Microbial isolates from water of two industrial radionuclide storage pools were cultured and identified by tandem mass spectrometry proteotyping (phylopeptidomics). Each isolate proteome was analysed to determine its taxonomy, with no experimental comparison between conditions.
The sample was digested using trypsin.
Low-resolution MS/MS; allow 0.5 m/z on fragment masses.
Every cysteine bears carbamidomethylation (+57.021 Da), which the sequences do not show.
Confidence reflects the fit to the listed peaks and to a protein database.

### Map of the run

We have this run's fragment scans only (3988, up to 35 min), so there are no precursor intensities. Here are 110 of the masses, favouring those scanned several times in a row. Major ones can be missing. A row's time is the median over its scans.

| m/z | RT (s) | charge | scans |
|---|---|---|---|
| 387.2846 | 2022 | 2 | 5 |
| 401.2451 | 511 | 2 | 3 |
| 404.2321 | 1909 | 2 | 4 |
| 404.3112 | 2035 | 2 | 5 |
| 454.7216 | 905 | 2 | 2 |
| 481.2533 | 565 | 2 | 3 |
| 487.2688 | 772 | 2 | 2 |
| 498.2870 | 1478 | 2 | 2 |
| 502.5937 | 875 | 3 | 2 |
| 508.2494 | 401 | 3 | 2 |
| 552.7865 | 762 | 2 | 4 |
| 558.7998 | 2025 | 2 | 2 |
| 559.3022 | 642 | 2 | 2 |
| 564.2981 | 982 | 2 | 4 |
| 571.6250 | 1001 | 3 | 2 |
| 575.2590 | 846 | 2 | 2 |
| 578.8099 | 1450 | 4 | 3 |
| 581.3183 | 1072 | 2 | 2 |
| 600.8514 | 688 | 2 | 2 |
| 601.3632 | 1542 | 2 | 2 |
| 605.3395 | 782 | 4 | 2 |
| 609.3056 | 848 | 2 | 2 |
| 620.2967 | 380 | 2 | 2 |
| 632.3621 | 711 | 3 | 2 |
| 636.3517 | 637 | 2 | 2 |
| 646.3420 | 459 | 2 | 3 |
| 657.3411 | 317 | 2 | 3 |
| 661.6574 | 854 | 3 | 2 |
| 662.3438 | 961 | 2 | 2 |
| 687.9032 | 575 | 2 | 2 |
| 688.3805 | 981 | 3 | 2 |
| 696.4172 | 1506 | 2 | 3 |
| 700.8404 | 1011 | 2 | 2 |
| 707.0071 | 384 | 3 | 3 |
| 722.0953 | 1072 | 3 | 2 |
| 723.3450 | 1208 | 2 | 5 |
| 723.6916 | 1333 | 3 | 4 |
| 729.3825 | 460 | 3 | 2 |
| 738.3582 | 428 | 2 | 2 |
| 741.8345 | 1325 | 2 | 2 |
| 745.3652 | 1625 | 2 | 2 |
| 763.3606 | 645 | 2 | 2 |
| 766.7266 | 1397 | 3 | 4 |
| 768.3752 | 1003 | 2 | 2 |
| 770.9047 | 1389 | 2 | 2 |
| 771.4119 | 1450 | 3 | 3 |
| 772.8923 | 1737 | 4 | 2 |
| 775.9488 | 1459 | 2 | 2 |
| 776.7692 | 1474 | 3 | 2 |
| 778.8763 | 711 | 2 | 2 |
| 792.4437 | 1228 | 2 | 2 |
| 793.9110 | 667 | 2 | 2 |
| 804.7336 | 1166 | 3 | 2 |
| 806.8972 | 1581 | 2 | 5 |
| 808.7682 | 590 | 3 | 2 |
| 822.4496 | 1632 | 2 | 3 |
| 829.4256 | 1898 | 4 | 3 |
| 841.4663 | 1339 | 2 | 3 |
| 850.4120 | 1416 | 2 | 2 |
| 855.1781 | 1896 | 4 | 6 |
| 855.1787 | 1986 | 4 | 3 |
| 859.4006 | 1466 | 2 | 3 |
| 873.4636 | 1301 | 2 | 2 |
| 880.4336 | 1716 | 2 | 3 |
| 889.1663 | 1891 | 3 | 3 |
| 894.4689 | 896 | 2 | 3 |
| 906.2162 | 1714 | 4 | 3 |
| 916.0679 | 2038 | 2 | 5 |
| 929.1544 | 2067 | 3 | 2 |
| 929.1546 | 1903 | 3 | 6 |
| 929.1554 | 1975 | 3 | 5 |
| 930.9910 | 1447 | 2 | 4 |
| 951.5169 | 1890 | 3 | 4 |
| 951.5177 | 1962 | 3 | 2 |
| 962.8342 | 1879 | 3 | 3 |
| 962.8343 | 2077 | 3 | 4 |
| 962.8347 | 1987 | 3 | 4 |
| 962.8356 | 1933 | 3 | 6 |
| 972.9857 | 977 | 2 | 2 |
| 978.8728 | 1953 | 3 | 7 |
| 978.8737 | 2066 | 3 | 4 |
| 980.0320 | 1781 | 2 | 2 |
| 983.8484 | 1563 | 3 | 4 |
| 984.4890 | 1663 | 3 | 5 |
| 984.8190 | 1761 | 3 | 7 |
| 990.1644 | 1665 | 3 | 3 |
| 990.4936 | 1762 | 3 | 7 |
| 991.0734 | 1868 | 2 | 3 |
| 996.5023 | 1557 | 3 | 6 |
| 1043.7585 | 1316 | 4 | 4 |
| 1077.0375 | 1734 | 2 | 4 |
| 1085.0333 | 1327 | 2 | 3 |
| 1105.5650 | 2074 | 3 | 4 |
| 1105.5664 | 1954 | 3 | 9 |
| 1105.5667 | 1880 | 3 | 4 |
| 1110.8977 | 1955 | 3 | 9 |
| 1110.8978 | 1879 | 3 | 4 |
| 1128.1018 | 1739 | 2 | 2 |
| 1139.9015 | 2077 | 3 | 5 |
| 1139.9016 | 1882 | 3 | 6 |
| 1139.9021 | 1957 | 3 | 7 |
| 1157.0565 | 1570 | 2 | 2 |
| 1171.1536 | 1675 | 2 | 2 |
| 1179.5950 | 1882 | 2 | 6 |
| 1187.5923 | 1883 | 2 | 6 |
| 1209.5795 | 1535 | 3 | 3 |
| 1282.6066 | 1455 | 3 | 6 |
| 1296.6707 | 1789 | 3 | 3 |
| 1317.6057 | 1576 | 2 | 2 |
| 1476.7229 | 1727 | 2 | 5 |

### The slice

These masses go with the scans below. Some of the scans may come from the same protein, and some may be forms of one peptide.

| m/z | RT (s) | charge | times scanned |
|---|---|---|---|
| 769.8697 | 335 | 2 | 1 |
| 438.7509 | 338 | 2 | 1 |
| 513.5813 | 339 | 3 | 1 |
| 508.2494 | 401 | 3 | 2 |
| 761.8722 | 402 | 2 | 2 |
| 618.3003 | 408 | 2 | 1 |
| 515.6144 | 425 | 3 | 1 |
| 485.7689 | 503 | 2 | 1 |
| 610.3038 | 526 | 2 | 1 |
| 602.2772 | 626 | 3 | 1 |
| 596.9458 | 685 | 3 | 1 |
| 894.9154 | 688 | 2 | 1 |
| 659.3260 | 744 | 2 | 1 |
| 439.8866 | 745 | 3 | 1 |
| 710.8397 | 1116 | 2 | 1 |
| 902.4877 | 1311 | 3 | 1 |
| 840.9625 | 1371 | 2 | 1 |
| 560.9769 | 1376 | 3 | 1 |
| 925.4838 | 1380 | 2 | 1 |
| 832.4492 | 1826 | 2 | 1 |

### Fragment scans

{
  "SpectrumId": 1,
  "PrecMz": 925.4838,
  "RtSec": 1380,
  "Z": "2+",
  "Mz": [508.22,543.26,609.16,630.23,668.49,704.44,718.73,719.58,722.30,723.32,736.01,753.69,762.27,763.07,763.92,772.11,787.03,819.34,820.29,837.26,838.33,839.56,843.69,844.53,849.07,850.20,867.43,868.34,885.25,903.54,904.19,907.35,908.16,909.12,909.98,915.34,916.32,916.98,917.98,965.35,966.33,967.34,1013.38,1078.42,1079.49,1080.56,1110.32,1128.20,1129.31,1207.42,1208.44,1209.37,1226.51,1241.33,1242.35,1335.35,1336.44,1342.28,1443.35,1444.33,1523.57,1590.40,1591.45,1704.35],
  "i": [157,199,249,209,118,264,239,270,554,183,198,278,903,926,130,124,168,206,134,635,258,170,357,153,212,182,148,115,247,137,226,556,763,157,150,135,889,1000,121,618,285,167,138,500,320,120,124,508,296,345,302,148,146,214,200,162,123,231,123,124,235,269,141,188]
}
Likeliest peptide: YYSTQEIKDLTTFLK, 99%
Source protein: DUF2059 domain-containing protein (C0Q88_06435, A0A2A4A899, Ralstonia pickettii)
Ions assigned: 508.22 y4 | 609.16 y5 | 718.73 y12^2 | 722.30 y6 | 723.32 y6 13C | 762.27 y13^2 | 772.11 b6 | 837.26 y7 | 838.33 y7 13C | 843.69 y14^2 | 885.25 b7 | 916.32 prec-H2O^2 | 965.35 y8 | 966.33 y8 13C | 1013.38 b8 | 1078.42 y9 | 1079.49 y9 13C | 1110.32 b9-H2O | 1128.20 b9 | 1129.31 b9 13C | 1207.42 y10 | 1208.44 y10 13C | 1241.33 b10 | 1242.35 b10 13C | 1523.57 y13

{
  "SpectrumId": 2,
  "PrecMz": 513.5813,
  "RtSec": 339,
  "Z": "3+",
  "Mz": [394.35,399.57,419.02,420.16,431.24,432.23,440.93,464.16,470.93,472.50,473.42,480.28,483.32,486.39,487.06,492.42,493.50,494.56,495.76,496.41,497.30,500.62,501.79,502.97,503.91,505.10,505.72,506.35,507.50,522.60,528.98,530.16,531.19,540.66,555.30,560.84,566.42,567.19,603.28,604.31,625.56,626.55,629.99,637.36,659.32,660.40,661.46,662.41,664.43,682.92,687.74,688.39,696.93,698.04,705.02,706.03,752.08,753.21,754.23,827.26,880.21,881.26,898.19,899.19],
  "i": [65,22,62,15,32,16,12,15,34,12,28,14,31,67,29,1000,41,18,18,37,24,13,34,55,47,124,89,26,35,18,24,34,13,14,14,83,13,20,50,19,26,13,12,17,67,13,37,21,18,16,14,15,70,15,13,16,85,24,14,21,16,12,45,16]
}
Likeliest peptide: M[Oxidation]RDM[Oxidation]ADKEVAAAAK, 99%
Source protein: DUF2059 domain-containing protein (C0Q88_06435, A0A2A4A899, Ralstonia pickettii)
Ions assigned: 394.35 y8^2 | 419.02 b3 | 420.16 b3 13C | 431.24 y5 | 505.10 b8^2 | 530.16 y6 | 531.19 y6 13C | 560.84 y11^2 | 659.32 y7 | 660.40 y7 13C | 752.08 b6 | 753.21 b6 13C

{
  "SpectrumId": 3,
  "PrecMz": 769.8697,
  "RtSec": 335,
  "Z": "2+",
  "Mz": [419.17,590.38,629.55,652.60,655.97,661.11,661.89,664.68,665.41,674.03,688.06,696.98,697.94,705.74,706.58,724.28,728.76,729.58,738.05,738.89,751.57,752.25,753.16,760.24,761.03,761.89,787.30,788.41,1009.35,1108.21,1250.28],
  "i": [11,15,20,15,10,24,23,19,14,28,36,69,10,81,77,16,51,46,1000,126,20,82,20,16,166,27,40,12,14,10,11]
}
Likeliest peptide: M[Oxidation]RDM[Oxidation]ADKEVAAAAK, 99%
Source protein: DUF2059 domain-containing protein (C0Q88_06435, A0A2A4A899, Ralstonia pickettii)
Ions assigned: 752.25 b6 | 753.16 b6 13C | 761.03 prec-H2O^2 | 787.30 y8 | 788.41 y8 13C | 1009.35 b8

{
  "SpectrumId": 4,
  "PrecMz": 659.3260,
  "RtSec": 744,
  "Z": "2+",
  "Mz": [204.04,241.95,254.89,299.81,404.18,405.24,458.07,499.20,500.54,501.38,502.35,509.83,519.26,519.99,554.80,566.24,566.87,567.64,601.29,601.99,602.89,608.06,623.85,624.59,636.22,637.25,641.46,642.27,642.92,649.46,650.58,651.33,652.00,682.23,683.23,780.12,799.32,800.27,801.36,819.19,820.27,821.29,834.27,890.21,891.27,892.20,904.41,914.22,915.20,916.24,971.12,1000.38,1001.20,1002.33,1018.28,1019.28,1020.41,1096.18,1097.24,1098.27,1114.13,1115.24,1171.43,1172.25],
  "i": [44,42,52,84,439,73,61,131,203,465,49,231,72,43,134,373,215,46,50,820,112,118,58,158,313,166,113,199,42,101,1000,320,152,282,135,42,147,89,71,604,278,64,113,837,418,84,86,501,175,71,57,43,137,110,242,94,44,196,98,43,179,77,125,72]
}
Likeliest peptide: DALQAHYDSLGK, 99%
Source protein: DUF2059 domain-containing protein (C0Q88_06435, A0A2A4A899, Ralstonia pickettii)
Ions assigned: 204.04 y2 | 299.81 b3 | 404.18 y4 | 405.24 y4 13C | 499.20 b5 | 501.38 b9^2 | 509.83 y9^2 | 519.26 y5 | 566.24 y10^2 | 601.99 y11^2 | 636.22 b6 | 637.25 b6 13C | 650.58 prec-H2O^2 | 682.23 y6 | 683.23 y6 13C | 799.32 b7 | 800.27 b7 13C | 819.19 y7 | 820.27 y7 13C | 890.21 y8 | 891.27 y8 13C | 914.22 b8 | 915.20 b8 13C | 1000.38 y9-H2O | 1001.20 b9 | 1002.33 b9 13C | 1018.28 y9 | 1019.28 y9 13C | 1171.43 b11 | 1172.25 b11 13C

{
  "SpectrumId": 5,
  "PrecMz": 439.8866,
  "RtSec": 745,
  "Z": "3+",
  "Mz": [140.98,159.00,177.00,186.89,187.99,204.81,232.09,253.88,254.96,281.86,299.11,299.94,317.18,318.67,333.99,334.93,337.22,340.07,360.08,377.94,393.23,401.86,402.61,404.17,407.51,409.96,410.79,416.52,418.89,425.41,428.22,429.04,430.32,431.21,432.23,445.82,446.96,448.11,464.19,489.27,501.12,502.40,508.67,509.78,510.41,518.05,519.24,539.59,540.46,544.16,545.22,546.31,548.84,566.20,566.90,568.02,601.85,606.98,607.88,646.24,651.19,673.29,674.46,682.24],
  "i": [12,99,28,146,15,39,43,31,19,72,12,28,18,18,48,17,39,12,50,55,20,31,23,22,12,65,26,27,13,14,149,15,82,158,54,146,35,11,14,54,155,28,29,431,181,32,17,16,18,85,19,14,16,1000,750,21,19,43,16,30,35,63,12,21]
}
The same neutral mass as scan 4, at another charge and at about the same time. Recurring here: that scan's y4, y6, y9^2 and y10^2.
Likeliest peptide: DALQAHYDSLGK, 99%
Source protein: DUF2059 domain-containing protein (C0Q88_06435, A0A2A4A899, Ralstonia pickettii)
Ions assigned: 159.00 a2 or y3^2 | 186.89 b2 | 404.17 y4 | 428.22 b4 | 429.04 b4 13C | 445.82 y8^2 | 509.78 y9^2 | 566.20 y10^2 | 682.24 y6

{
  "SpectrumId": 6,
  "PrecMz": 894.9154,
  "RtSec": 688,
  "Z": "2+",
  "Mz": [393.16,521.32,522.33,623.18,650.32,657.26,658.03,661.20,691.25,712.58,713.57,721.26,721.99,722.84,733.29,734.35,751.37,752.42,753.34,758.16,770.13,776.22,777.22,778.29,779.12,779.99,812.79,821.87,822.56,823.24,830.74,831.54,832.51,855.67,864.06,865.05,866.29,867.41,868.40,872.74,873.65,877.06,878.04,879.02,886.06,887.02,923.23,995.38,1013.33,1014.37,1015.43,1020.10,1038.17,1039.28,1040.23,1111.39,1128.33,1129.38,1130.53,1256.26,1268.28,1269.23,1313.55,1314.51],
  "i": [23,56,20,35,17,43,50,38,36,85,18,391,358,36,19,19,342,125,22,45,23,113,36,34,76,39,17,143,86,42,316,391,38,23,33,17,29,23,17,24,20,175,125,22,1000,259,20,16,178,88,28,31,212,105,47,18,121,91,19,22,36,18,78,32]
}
Likeliest peptide: MTDGAGKDFDTEAFRK, 99%
Source protein: DUF2059 domain-containing protein (C0Q88_06435, A0A2A4A899, Ralstonia pickettii)
Ions assigned: 521.32 y4 | 522.33 y4 13C | 650.32 y5 | 657.26 y11^2 | 661.20 b7 | 721.26 y13^2 | 751.37 y6 | 752.42 y6 13C | 758.16 b8-H2O | 776.22 b8 | 777.22 b8 13C | 821.87 b15^2 | 866.29 y7 | 886.06 prec-H2O^2 | 923.23 b9 | 1013.33 y8 | 1014.37 y8 13C | 1038.17 b10 | 1039.28 b10 13C | 1128.33 y9 | 1129.38 y9 13C | 1268.28 b12 | 1269.23 b12 13C | 1313.55 y11 | 1314.51 y11 13C

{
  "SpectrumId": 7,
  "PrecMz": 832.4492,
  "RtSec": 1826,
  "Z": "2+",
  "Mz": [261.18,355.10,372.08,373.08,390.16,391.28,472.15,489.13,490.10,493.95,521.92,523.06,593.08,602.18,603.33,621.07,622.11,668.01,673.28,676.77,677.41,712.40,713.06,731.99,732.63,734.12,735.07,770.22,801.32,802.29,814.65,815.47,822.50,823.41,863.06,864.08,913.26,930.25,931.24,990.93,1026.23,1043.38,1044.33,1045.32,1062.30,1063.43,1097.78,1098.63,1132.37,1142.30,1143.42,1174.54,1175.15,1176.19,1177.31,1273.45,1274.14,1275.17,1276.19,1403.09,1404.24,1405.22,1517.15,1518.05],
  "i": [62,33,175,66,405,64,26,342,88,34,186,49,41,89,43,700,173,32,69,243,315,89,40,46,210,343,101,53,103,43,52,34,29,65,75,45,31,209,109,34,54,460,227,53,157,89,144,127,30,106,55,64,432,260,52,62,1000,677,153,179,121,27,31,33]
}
Likeliest peptide: [Gln->pyro-Glu]-QEAPLVLEQALVENK, 99%
Source protein: DUF2059 domain-containing protein (C0Q88_06435, A0A2A4A899, Ralstonia pickettii)
Ions assigned: 261.18 y2 | 372.08 y3-H2O | 390.16 y3 | 391.28 y3 13C | 472.15 y4-NH3 | 489.13 y4 | 490.10 y4 13C | 493.95 a5 | 521.92 b5 | 523.06 b5 13C | 593.08 a6 | 602.18 y5 | 603.33 y5 13C | 621.07 b6 | 622.11 b6 13C | 673.28 y6 | 676.77 y12^2 | 712.40 y13^2 | 734.12 b7 | 735.07 b7 13C | 801.32 y7 | 802.29 y7 13C | 823.41 prec-H2O^2 | 863.06 b8 | 864.08 b8 13C | 913.26 y8-NH3 | 930.25 y8 | 931.24 y8 13C | 1026.23 y9-NH3 | 1043.38 y9 | 1062.30 b10 | 1063.43 b10 13C | 1142.30 y10 | 1143.42 y10 13C | 1175.15 b11 | 1176.19 b11 13C

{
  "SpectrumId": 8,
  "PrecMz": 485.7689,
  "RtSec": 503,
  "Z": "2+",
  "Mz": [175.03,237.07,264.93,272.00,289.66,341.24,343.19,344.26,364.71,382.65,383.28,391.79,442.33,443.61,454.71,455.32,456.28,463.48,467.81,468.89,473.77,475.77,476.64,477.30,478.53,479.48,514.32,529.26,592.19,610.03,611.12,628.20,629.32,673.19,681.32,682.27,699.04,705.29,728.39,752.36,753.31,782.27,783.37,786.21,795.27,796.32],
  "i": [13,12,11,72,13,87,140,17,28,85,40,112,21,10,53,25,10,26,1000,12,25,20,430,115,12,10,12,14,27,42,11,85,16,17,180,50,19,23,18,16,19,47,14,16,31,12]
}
Likeliest peptide: STTPAAVAPR, 99%
Source protein: Response regulator (GJQ57_11565, A0A7X2HMJ6, Ralstonia pickettii)
Ions assigned: 341.24 y7^2 | 343.19 y3 | 382.65 y8-H2O^2 | 391.79 y8^2 | 476.64 prec-H2O^2 | 610.03 b7-H2O | 611.12 b7-H2O 13C | 628.20 b7 | 629.32 b7 13C | 681.32 y7 | 682.27 y7 13C | 782.27 y8 | 783.37 y8 13C

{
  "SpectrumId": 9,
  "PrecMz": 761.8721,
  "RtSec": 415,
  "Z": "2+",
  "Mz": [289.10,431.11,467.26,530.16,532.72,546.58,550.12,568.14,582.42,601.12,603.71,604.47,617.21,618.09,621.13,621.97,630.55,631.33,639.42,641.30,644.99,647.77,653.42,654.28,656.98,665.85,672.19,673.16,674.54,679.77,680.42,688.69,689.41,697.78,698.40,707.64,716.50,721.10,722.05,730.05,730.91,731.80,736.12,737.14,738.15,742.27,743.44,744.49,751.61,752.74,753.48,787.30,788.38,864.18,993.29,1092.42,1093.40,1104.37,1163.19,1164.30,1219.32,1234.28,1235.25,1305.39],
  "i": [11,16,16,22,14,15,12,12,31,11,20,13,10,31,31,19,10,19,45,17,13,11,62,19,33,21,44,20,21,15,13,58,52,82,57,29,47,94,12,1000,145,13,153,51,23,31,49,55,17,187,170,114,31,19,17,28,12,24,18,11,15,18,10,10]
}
Likeliest peptide: MRDM[Oxidation]ADKEVAAAAK, 55%; alternatively M[Oxidation]RDMADKEVAAAAK, 45%
Source protein: DUF2059 domain-containing protein (C0Q88_06435, A0A2A4A899, Ralstonia pickettii)
Ions assigned (first sequence): 530.16 y6 | 621.13 b5 | 688.69 b13^2 | 736.12 b6 | 737.14 b6 13C | 752.74 prec-H2O^2 | 787.30 y8 | 788.38 y8 13C | 1092.42 b9 | 1093.40 b9 13C

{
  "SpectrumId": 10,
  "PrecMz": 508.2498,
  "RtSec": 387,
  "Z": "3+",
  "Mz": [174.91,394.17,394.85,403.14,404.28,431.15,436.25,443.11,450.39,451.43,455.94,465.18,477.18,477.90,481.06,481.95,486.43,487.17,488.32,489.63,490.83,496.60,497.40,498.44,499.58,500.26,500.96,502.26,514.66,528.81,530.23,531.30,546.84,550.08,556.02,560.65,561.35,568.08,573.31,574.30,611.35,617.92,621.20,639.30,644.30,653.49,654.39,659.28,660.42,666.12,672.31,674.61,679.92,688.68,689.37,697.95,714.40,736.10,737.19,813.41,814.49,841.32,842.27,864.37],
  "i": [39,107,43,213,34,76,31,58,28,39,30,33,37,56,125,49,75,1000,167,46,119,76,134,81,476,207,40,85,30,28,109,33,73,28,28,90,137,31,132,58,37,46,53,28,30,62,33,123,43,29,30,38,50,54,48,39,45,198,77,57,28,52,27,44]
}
Against scan 2, this peptide measures about 15.99 Da lighter. Shared peaks include that scan's y5, y6, y7, y8^2 and y11^2. Moved by the same mass, divided by the ion's charge: that scan's b3 to 403.14, b6 to 736.10, b8^2 to 497.40.
Likeliest peptide: MRDM[Oxidation]ADKEVAAAAK, 80%; alternatively M[Oxidation]RDMADKEVAAAAK, 20%
Source protein: DUF2059 domain-containing protein (C0Q88_06435, A0A2A4A899, Ralstonia pickettii)
Ions assigned (first sequence): 394.17 y8^2 | 403.14 b3 | 404.28 b3 13C | 431.15 y5 | 487.17 y10^2 | 497.40 b8^2 | 502.26 prec-H2O^3 | 530.23 y6 | 531.30 y6 13C | 550.08 b4 | 560.65 y11^2 | 573.31 b10-H2O^2 | 621.20 b5 | 659.28 y7 | 660.42 y7 13C | 736.10 b6 | 737.19 b6 13C | 864.37 b7

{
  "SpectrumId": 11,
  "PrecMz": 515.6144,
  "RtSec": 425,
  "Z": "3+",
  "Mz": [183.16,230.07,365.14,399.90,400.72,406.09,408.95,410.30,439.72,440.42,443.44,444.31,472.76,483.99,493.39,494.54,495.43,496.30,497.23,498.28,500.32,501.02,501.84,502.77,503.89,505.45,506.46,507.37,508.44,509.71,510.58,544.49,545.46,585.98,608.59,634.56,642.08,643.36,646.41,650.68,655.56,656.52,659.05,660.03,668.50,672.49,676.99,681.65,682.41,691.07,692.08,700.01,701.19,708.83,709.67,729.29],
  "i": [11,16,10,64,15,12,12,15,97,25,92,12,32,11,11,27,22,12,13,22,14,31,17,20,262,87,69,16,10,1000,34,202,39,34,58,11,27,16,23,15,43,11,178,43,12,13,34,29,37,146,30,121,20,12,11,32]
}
Likeliest peptide: EVTKSDRPELTAAK, 99%
Source protein: Electron transfer flavoprotein subunit alpha (C0Q88_06545, A0A2N4TXA4, Ralstonia pickettii)
Ions assigned: 439.72 y12^3 | 443.44 y8^2 or b12^3 | 509.71 prec-H2O^3 | 544.49 y10^2 | 659.05 y12^2 | 700.01 b13^2 | 729.29 y7

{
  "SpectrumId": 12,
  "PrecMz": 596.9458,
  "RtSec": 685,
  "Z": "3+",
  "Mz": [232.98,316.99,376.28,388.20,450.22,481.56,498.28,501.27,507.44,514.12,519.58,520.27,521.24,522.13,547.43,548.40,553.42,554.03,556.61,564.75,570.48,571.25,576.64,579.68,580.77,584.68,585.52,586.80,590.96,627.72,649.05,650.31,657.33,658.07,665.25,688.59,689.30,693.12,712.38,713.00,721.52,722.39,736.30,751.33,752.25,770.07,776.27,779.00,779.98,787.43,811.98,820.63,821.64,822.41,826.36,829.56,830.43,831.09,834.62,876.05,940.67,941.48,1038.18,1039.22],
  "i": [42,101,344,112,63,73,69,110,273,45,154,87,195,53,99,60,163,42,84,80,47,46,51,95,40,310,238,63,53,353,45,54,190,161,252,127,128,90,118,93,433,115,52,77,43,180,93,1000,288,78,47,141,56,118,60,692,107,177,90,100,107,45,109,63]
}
The same neutral mass as scan 6, at another charge and at about the same time. The peaks in common include that scan's b8, y4, y5, y6, y11^2 and y13^2.
Likeliest peptide: MTDGAGKDFDTEAFRK, 99%
Source protein: DUF2059 domain-containing protein (C0Q88_06435, A0A2A4A899, Ralstonia pickettii)
Ions assigned: 232.98 b2 | 376.28 y6^2 | 450.22 y3 | 498.28 y8-H2O^2 | 507.44 y8^2 | 519.58 b10^2 or y14^3 | 521.24 y4 | 522.13 y4 13C | 553.42 y15^3 | 564.75 y9^2 | 570.48 b11^2 | 650.31 y5 | 657.33 y11^2 | 693.12 y12^2 | 721.52 y13^2 | 751.33 y6 | 752.25 y6 13C | 770.07 y14-H2O^2 | 776.27 b8 | 779.00 y14^2 | 820.63 y15-H2O^2 | 829.56 y15^2

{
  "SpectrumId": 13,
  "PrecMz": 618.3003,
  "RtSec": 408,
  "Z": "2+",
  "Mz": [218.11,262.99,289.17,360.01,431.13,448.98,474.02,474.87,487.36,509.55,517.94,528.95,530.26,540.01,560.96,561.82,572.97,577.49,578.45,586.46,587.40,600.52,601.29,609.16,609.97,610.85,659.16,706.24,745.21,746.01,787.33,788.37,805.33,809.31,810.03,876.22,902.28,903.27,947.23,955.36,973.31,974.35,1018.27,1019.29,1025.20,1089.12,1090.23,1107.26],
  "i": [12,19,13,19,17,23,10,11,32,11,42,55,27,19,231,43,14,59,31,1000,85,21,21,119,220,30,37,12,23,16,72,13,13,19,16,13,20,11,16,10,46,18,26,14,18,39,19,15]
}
Relative to scan 2, this peptide measures about 303.14 Da lighter. The peaks in common include that scan's y6, y7 and y11^2. Shifted by that mass: scan 2's b6 to 448.98 (b4 here).
Likeliest peptide: DM[Oxidation]ADKEVAAAAK, 99%
Source protein: DUF2059 domain-containing protein (C0Q88_06435, A0A2A4A899, Ralstonia pickettii)
Ions assigned: 448.98 b4 | 487.36 y10^2 | 530.26 y6 | 560.96 y11^2 | 609.16 prec-H2O^2 | 609.97 prec-NH3^2 | 659.16 y7 | 787.33 y8 | 788.37 y8 13C | 902.28 y9 | 903.27 y9 13C | 973.31 y10 | 974.35 y10 13C | 1018.27 b10 | 1019.29 b10 13C | 1089.12 b11 | 1090.23 b11 13C

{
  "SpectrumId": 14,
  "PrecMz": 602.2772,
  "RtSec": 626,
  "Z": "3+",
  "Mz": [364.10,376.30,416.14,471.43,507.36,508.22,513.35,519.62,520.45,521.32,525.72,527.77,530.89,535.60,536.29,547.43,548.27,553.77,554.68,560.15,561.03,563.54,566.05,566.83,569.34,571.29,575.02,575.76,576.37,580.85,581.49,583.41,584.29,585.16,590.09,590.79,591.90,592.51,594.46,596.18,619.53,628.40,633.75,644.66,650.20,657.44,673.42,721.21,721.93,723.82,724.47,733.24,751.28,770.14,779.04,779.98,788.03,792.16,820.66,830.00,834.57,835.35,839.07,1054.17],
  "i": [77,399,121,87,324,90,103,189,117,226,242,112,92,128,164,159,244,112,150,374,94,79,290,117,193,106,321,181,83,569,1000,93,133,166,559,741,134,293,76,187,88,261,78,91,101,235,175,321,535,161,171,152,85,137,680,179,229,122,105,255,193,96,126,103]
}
Against scan 6, this peptide measures about 15.99 Da heavier. The peaks in common include that scan's y4, y5, y6, y11^2 and y13^2.
Likeliest peptide: M[Oxidation]TDGAGKDFDTEAFRK, 99%
Source protein: DUF2059 domain-containing protein (C0Q88_06435, A0A2A4A899, Ralstonia pickettii)
Ions assigned: 364.10 b3 | 376.30 y6^2 | 507.36 y8^2 | 521.32 y4 | 527.77 b10^2 | 633.75 b12-H2O^2 | 650.20 y5 | 657.44 y11^2 | 721.21 y13^2 | 751.28 y6 | 779.04 y14^2

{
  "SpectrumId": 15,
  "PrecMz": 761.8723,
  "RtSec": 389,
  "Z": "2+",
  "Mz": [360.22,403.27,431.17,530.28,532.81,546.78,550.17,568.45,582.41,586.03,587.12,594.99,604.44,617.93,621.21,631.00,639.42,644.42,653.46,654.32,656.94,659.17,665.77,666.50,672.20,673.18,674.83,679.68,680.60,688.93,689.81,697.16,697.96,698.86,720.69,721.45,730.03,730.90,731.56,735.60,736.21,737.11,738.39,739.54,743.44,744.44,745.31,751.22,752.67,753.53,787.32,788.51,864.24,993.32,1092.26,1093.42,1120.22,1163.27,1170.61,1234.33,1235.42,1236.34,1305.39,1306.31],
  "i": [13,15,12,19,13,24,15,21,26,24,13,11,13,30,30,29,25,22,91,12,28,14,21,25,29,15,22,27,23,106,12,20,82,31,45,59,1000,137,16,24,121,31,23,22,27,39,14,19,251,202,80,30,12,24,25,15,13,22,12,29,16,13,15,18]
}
Against scan 3, this peptide measures about 15.99 Da lighter. The peaks in common include that scan's y8. Moved by the same mass: scan 3's b6 to 736.21, b8 to 993.32.
Likeliest peptide: MRDM[Oxidation]ADKEVAAAAK, 90%; alternatively M[Oxidation]RDMADKEVAAAAK, 10%
Source protein: DUF2059 domain-containing protein (C0Q88_06435, A0A2A4A899, Ralstonia pickettii)
Ions assigned (first sequence): 621.21 b5 | 653.46 b12^2 | 688.93 b13^2 | 736.21 b6 | 737.11 b6 13C | 752.67 prec-H2O^2 | 787.32 y8 | 788.51 y8 13C | 993.32 b8 | 1092.26 b9 | 1093.42 b9 13C | 1163.27 b10 | 1234.33 b11

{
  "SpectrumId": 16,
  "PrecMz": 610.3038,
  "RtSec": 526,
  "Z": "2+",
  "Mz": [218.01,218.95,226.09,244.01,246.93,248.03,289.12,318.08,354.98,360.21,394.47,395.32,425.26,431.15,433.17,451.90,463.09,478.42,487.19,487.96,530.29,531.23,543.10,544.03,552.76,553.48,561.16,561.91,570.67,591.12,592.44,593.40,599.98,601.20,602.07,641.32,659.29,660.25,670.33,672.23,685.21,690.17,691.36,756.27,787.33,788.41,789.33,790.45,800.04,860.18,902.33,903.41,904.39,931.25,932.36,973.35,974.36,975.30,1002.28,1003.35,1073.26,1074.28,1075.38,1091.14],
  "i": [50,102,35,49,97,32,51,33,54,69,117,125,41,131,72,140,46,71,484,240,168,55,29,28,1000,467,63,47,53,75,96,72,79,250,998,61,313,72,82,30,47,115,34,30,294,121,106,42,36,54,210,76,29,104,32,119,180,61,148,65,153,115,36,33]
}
Compared with scan 13, the neutral mass is about 15.99 Da lighter. The peaks in common include that scan's y6, y7, y8, y9, y10 and y10^2. Moved by the same mass, divided by the ion's charge: scan 13's b10 to 1002.28, b11 to 1073.26, y11^2 to 552.76.
Likeliest peptide: DMADKEVAAAAK, 99%
Source protein: DUF2059 domain-containing protein (C0Q88_06435, A0A2A4A899, Ralstonia pickettii)
Ions assigned: 218.01 y2 | 218.95 a2 | 246.93 b2 | 289.12 y3 | 318.08 b3 | 360.21 y4 | 395.32 b7^2 | 431.15 y5 | 451.90 y9^2 | 487.19 y10^2 | 530.29 y6 | 531.23 y6 13C | 543.10 b5-H2O | 552.76 y11^2 | 561.16 b5 | 601.20 prec-H2O^2 | 602.07 prec-NH3^2 | 641.32 y7-H2O | 659.29 y7 | 660.25 y7 13C | 672.23 b6-H2O | 690.17 b6 | 691.36 b6 13C | 787.33 y8 | 788.41 y8 13C | 860.18 b8 | 902.33 y9 | 903.41 y9 13C | 931.25 b9 | 932.36 b9 13C | 973.35 y10 | 974.36 a10 | 1002.28 b10 | 1003.35 b10 13C | 1073.26 b11 | 1074.28 b11 13C

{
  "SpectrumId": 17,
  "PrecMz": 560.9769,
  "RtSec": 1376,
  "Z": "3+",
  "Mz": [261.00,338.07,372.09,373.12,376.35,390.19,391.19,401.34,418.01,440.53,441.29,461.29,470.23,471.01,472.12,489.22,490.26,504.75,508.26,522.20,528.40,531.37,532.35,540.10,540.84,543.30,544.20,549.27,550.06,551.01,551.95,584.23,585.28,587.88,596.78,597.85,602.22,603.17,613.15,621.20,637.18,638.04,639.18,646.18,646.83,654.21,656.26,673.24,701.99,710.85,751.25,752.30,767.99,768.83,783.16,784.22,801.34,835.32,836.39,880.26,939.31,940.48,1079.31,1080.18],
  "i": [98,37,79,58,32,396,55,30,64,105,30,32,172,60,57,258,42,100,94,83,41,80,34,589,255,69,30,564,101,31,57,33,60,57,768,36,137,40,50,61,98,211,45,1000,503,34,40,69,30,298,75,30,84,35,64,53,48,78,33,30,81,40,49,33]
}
Relative to scan 7, the neutral mass is about 17.03 Da heavier. Recurring here: that scan's y2, y3, y4, y5, y6 and y7. Moved by the same mass: that scan's b6 to 638.04, b7 to 751.25, b8 to 880.26, b10 to 1079.31.
Likeliest peptide: QEAPLVLEQALVENK, 99%
Source protein: DUF2059 domain-containing protein (C0Q88_06435, A0A2A4A899, Ralstonia pickettii)
Ions assigned: 261.00 y2 | 372.09 y3-H2O | 390.19 y3 | 391.19 y3 13C | 401.34 y7^2 | 440.53 b8^2 | 489.22 y4 | 490.26 y4 13C | 504.75 b9^2 | 522.20 y9^2 or b5-NH3 | 540.10 b10^2 | 584.23 y5-H2O | 596.78 b11^2 | 602.22 y5 | 603.17 y5 13C | 621.20 b6-NH3 | 637.18 b12-H2O^2 | 638.04 b6 | 639.18 b6 13C | 646.18 b12^2 | 656.26 y6-NH3 | 673.24 y6 | 710.85 b13^2 | 751.25 b7 | 752.30 b7 13C | 767.99 b14^2 or y14-H2O^2 | 801.34 y7 | 880.26 b8 | 1079.31 b10 | 1080.18 b10 13C

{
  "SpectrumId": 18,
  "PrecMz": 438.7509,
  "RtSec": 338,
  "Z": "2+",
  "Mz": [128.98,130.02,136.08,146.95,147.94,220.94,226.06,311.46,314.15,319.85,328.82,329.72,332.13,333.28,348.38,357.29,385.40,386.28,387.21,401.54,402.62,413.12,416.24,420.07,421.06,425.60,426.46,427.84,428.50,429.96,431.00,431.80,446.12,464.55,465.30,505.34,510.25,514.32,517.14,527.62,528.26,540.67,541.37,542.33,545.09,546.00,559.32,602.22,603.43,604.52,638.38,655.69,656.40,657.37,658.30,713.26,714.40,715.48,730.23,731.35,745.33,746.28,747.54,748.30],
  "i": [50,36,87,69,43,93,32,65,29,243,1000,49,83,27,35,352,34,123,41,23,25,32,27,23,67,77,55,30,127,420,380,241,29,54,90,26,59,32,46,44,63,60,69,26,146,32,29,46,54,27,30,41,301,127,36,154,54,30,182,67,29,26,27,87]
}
Likeliest peptide: YGPQVGKK, 99%
Source protein: DUF2059 domain-containing protein (C0Q88_06435, A0A2A4A899, Ralstonia pickettii)
Ions assigned: 128.98 y1-H2O | 146.95 y1 | 220.94 b2 | 328.82 y6^2 | 332.13 y3 | 357.29 y7^2 | 429.96 prec-H2O^2 | 446.12 b4 | 517.14 a5 | 545.09 b5 | 546.00 b5 13C | 602.22 b6 | 656.40 y6 | 657.37 y6 13C | 713.26 y7 | 714.40 y7 13C | 730.23 b7 | 731.35 b7 13C

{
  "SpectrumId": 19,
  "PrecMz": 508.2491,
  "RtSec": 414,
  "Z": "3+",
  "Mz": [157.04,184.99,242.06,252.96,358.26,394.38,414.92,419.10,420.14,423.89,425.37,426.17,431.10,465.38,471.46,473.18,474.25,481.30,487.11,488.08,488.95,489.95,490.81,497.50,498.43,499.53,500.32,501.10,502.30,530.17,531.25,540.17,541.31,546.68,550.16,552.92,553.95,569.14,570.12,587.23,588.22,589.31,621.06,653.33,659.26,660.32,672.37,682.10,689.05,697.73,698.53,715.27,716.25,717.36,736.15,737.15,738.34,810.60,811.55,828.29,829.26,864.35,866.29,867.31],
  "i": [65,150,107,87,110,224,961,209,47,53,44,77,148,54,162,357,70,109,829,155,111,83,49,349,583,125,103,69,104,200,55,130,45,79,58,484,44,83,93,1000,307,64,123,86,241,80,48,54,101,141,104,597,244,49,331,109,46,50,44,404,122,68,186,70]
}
Same neutral mass as scan 15, in a different charge state and at about the same time. A modification may sit on another residue here, which would move the fragments between the two sites. Recurring here: scan 15's b5, b6 and b12^2.
Likeliest peptide: M[Oxidation]RDMADKEVAAAAK, 90%; alternatively MRDM[Oxidation]ADKEVAAAAK, 5%
Source protein: DUF2059 domain-containing protein (C0Q88_06435, A0A2A4A899, Ralstonia pickettii)
Ions assigned (first sequence): 394.38 y8^2 | 419.10 b3 | 420.14 b3 13C | 431.10 y5 | 487.11 y10^2 | 497.50 b8^2 | 502.30 prec-H2O^3 | 530.17 y6 | 531.25 y6 13C | 546.68 b9^2 | 550.16 b4 | 552.92 y11^2 | 621.06 b5 | 653.33 b12^2 | 659.26 y7 | 660.32 y7 13C | 736.15 b6 | 737.15 b6 13C | 864.35 b7

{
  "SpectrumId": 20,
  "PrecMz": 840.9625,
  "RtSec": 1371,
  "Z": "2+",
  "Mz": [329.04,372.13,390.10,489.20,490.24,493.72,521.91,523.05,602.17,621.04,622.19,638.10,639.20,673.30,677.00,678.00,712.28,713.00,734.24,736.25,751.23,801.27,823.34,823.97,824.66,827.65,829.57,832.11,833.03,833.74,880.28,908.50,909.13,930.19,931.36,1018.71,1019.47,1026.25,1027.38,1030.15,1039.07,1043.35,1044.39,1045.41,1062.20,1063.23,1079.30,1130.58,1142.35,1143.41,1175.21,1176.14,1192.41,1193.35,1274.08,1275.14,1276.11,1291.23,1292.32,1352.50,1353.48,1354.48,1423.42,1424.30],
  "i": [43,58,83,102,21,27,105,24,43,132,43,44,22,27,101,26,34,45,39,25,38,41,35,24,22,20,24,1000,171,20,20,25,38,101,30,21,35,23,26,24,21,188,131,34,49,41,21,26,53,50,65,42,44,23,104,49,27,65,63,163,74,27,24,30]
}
The same neutral mass as scan 17, in a different charge state and at about the same time. The peaks in common include that scan's b7, b8, b10, y3, y4, y5, y6 and y7.
Likeliest peptide: QEAPLVLEQALVENK, 99%
Source protein: DUF2059 domain-containing protein (C0Q88_06435, A0A2A4A899, Ralstonia pickettii)
Ions assigned: 329.04 b3 | 390.10 y3 | 489.20 y4 | 490.24 y4 13C | 521.91 b5-NH3 | 523.05 b5-NH3 13C | 602.17 y5 | 621.04 b6-NH3 | 622.19 b6-NH3 13C | 638.10 b6 | 639.20 b6 13C | 673.30 y6 | 677.00 y12^2 | 712.28 y13^2 | 734.24 b7-NH3 | 751.23 b7 | 801.27 y7 | 832.11 prec-H2O^2 | 880.28 b8 | 930.19 y8 | 931.36 y8 13C | 1026.25 y9-NH3 | 1043.35 y9 | 1044.39 y9 13C | 1079.30 b10 | 1142.35 y10 | 1192.41 b11 | 1193.35 b11 13C | 1352.50 y12 | 1353.48 y12 13C

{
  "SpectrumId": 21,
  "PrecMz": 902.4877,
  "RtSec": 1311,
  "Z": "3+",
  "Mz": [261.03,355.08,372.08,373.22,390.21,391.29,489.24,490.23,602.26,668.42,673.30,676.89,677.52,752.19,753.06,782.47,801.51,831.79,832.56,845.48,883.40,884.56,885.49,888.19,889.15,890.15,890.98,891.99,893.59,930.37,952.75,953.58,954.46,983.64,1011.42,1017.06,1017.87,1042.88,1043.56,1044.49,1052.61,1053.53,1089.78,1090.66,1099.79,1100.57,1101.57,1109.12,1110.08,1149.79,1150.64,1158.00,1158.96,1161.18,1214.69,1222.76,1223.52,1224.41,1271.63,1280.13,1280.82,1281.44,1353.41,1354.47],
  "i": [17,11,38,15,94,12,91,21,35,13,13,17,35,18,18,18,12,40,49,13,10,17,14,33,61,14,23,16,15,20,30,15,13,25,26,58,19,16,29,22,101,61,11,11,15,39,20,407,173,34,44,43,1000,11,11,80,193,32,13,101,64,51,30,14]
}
Relative to scan 20, this peptide measures about 1024.53 Da heavier. The peaks in common include that scan's y3, y4, y5, y8 and y9.
Likeliest peptide: GQGEVLANGAKQEAPLVLEQALVENK, 90%
Source protein: DUF2059 domain-containing protein (C0Q88_06435, A0A2A4A899, Ralstonia pickettii)
Ions assigned: 390.21 y3 | 391.29 y3 13C | 489.24 y4 | 490.23 y4 13C | 602.26 y5 | 930.37 y8 | 1043.56 y9 | 1044.49 y9 13C | 1052.61 b21^2 or y20-H2O^2 | 1109.12 b22^2 | 1149.79 b23-H2O^2 | 1158.96 b23^2 | 1223.52 b24^2 or y23-H2O^2 | 1280.13 b25^2

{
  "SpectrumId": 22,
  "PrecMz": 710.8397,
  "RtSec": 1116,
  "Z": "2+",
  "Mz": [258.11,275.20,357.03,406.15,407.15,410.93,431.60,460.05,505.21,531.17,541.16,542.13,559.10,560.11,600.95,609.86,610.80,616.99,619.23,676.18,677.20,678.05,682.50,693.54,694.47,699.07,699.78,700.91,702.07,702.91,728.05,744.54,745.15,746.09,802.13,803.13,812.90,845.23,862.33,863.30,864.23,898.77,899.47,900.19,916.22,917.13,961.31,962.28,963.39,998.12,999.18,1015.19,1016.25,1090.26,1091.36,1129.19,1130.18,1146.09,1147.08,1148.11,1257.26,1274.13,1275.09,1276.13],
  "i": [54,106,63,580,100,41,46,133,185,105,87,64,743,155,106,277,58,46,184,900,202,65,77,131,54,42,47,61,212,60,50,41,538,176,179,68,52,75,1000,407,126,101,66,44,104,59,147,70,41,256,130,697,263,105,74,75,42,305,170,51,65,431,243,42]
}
Likeliest peptide: AMQEVWGNVMQK, 99%
Source protein: DUF2059 domain-containing protein (C0Q88_06435, A0A2A4A899, Ralstonia pickettii)
Ions assigned: 258.11 y2-NH3 | 275.20 y2 | 406.15 y3 | 407.15 y3 13C | 431.60 y7^2 | 460.05 b4 | 505.21 y4 | 531.17 a5 | 541.16 b5-H2O | 559.10 b5 | 560.11 b5 13C | 609.86 y10^2 | 619.23 y5 | 676.18 y6 | 677.20 y6 13C | 728.05 b6-NH3 | 745.15 b6 | 746.09 b6 13C | 802.13 b7 | 803.13 b7 13C | 845.23 y7-NH3 | 862.33 y7 | 863.30 y7 13C | 916.22 b8 | 917.13 b8 13C | 961.31 y8 | 962.28 y8 13C | 1015.19 b9 | 1016.25 b9 13C | 1090.26 y9 | 1091.36 y9 13C | 1129.19 b10-NH3 | 1130.18 b10-NH3 13C | 1146.09 b10 | 1147.08 b10 13C | 1257.26 b11-NH3 | 1274.13 b11 | 1275.09 b11 13C

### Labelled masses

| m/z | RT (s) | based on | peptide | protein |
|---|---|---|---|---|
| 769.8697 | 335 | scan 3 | M[Oxidation]RDM[Oxidation]ADKEVAAAAK | DUF2059 domain-containing protein (A0A2A4A899) |
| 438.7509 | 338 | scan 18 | YGPQVGKK | DUF2059 domain-containing protein (A0A2A4A899) |
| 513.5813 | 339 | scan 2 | M[Oxidation]RDM[Oxidation]ADKEVAAAAK | DUF2059 domain-containing protein (A0A2A4A899) |
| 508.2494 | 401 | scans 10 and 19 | M[Oxidation]RDMADKEVAAAAK (site uncertain) | DUF2059 domain-containing protein (A0A2A4A899) |
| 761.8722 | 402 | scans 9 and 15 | MRDM[Oxidation]ADKEVAAAAK (site uncertain) | DUF2059 domain-containing protein (A0A2A4A899) |
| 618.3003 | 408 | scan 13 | DM[Oxidation]ADKEVAAAAK | DUF2059 domain-containing protein (A0A2A4A899) |
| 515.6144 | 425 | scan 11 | EVTKSDRPELTAAK | Electron transfer flavoprotein subunit alpha (A0A2N4TXA4) |
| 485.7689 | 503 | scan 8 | STTPAAVAPR | Response regulator (A0A7X2HMJ6) |
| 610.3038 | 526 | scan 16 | DMADKEVAAAAK | DUF2059 domain-containing protein (A0A2A4A899) |
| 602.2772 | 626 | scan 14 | M[Oxidation]TDGAGKDFDTEAFRK | DUF2059 domain-containing protein (A0A2A4A899) |
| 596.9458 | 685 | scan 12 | MTDGAGKDFDTEAFRK | DUF2059 domain-containing protein (A0A2A4A899) |
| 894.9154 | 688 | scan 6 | MTDGAGKDFDTEAFRK | DUF2059 domain-containing protein (A0A2A4A899) |
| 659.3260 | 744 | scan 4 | DALQAHYDSLGK | DUF2059 domain-containing protein (A0A2A4A899) |
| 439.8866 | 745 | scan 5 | DALQAHYDSLGK | DUF2059 domain-containing protein (A0A2A4A899) |
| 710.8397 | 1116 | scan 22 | AMQEVWGNVMQK | DUF2059 domain-containing protein (A0A2A4A899) |
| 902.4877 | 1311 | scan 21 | GQGEVLANGAKQEAPLVLEQALVENK | DUF2059 domain-containing protein (A0A2A4A899) |
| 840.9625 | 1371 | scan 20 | QEAPLVLEQALVENK | DUF2059 domain-containing protein (A0A2A4A899) |
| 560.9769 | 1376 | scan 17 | QEAPLVLEQALVENK | DUF2059 domain-containing protein (A0A2A4A899) |
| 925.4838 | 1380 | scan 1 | YYSTQEIKDLTTFLK | DUF2059 domain-containing protein (A0A2A4A899) |
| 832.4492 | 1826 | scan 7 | [Gln->pyro-Glu]-QEAPLVLEQALVENK | DUF2059 domain-containing protein (A0A2A4A899) |

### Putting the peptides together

- Scans 1, 2, 3, 4, 5, 6, 7, 9, 10, 12, 13, 14, 15, 16, 17, 18, 19, 20, 21 and 22: 9 peptides of DUF2059 domain-containing protein (C0Q88_06435, A0A2A4A899, Ralstonia pickettii). These scans cover residues 49-74, 97-139 and 153-186 of its 186 residues.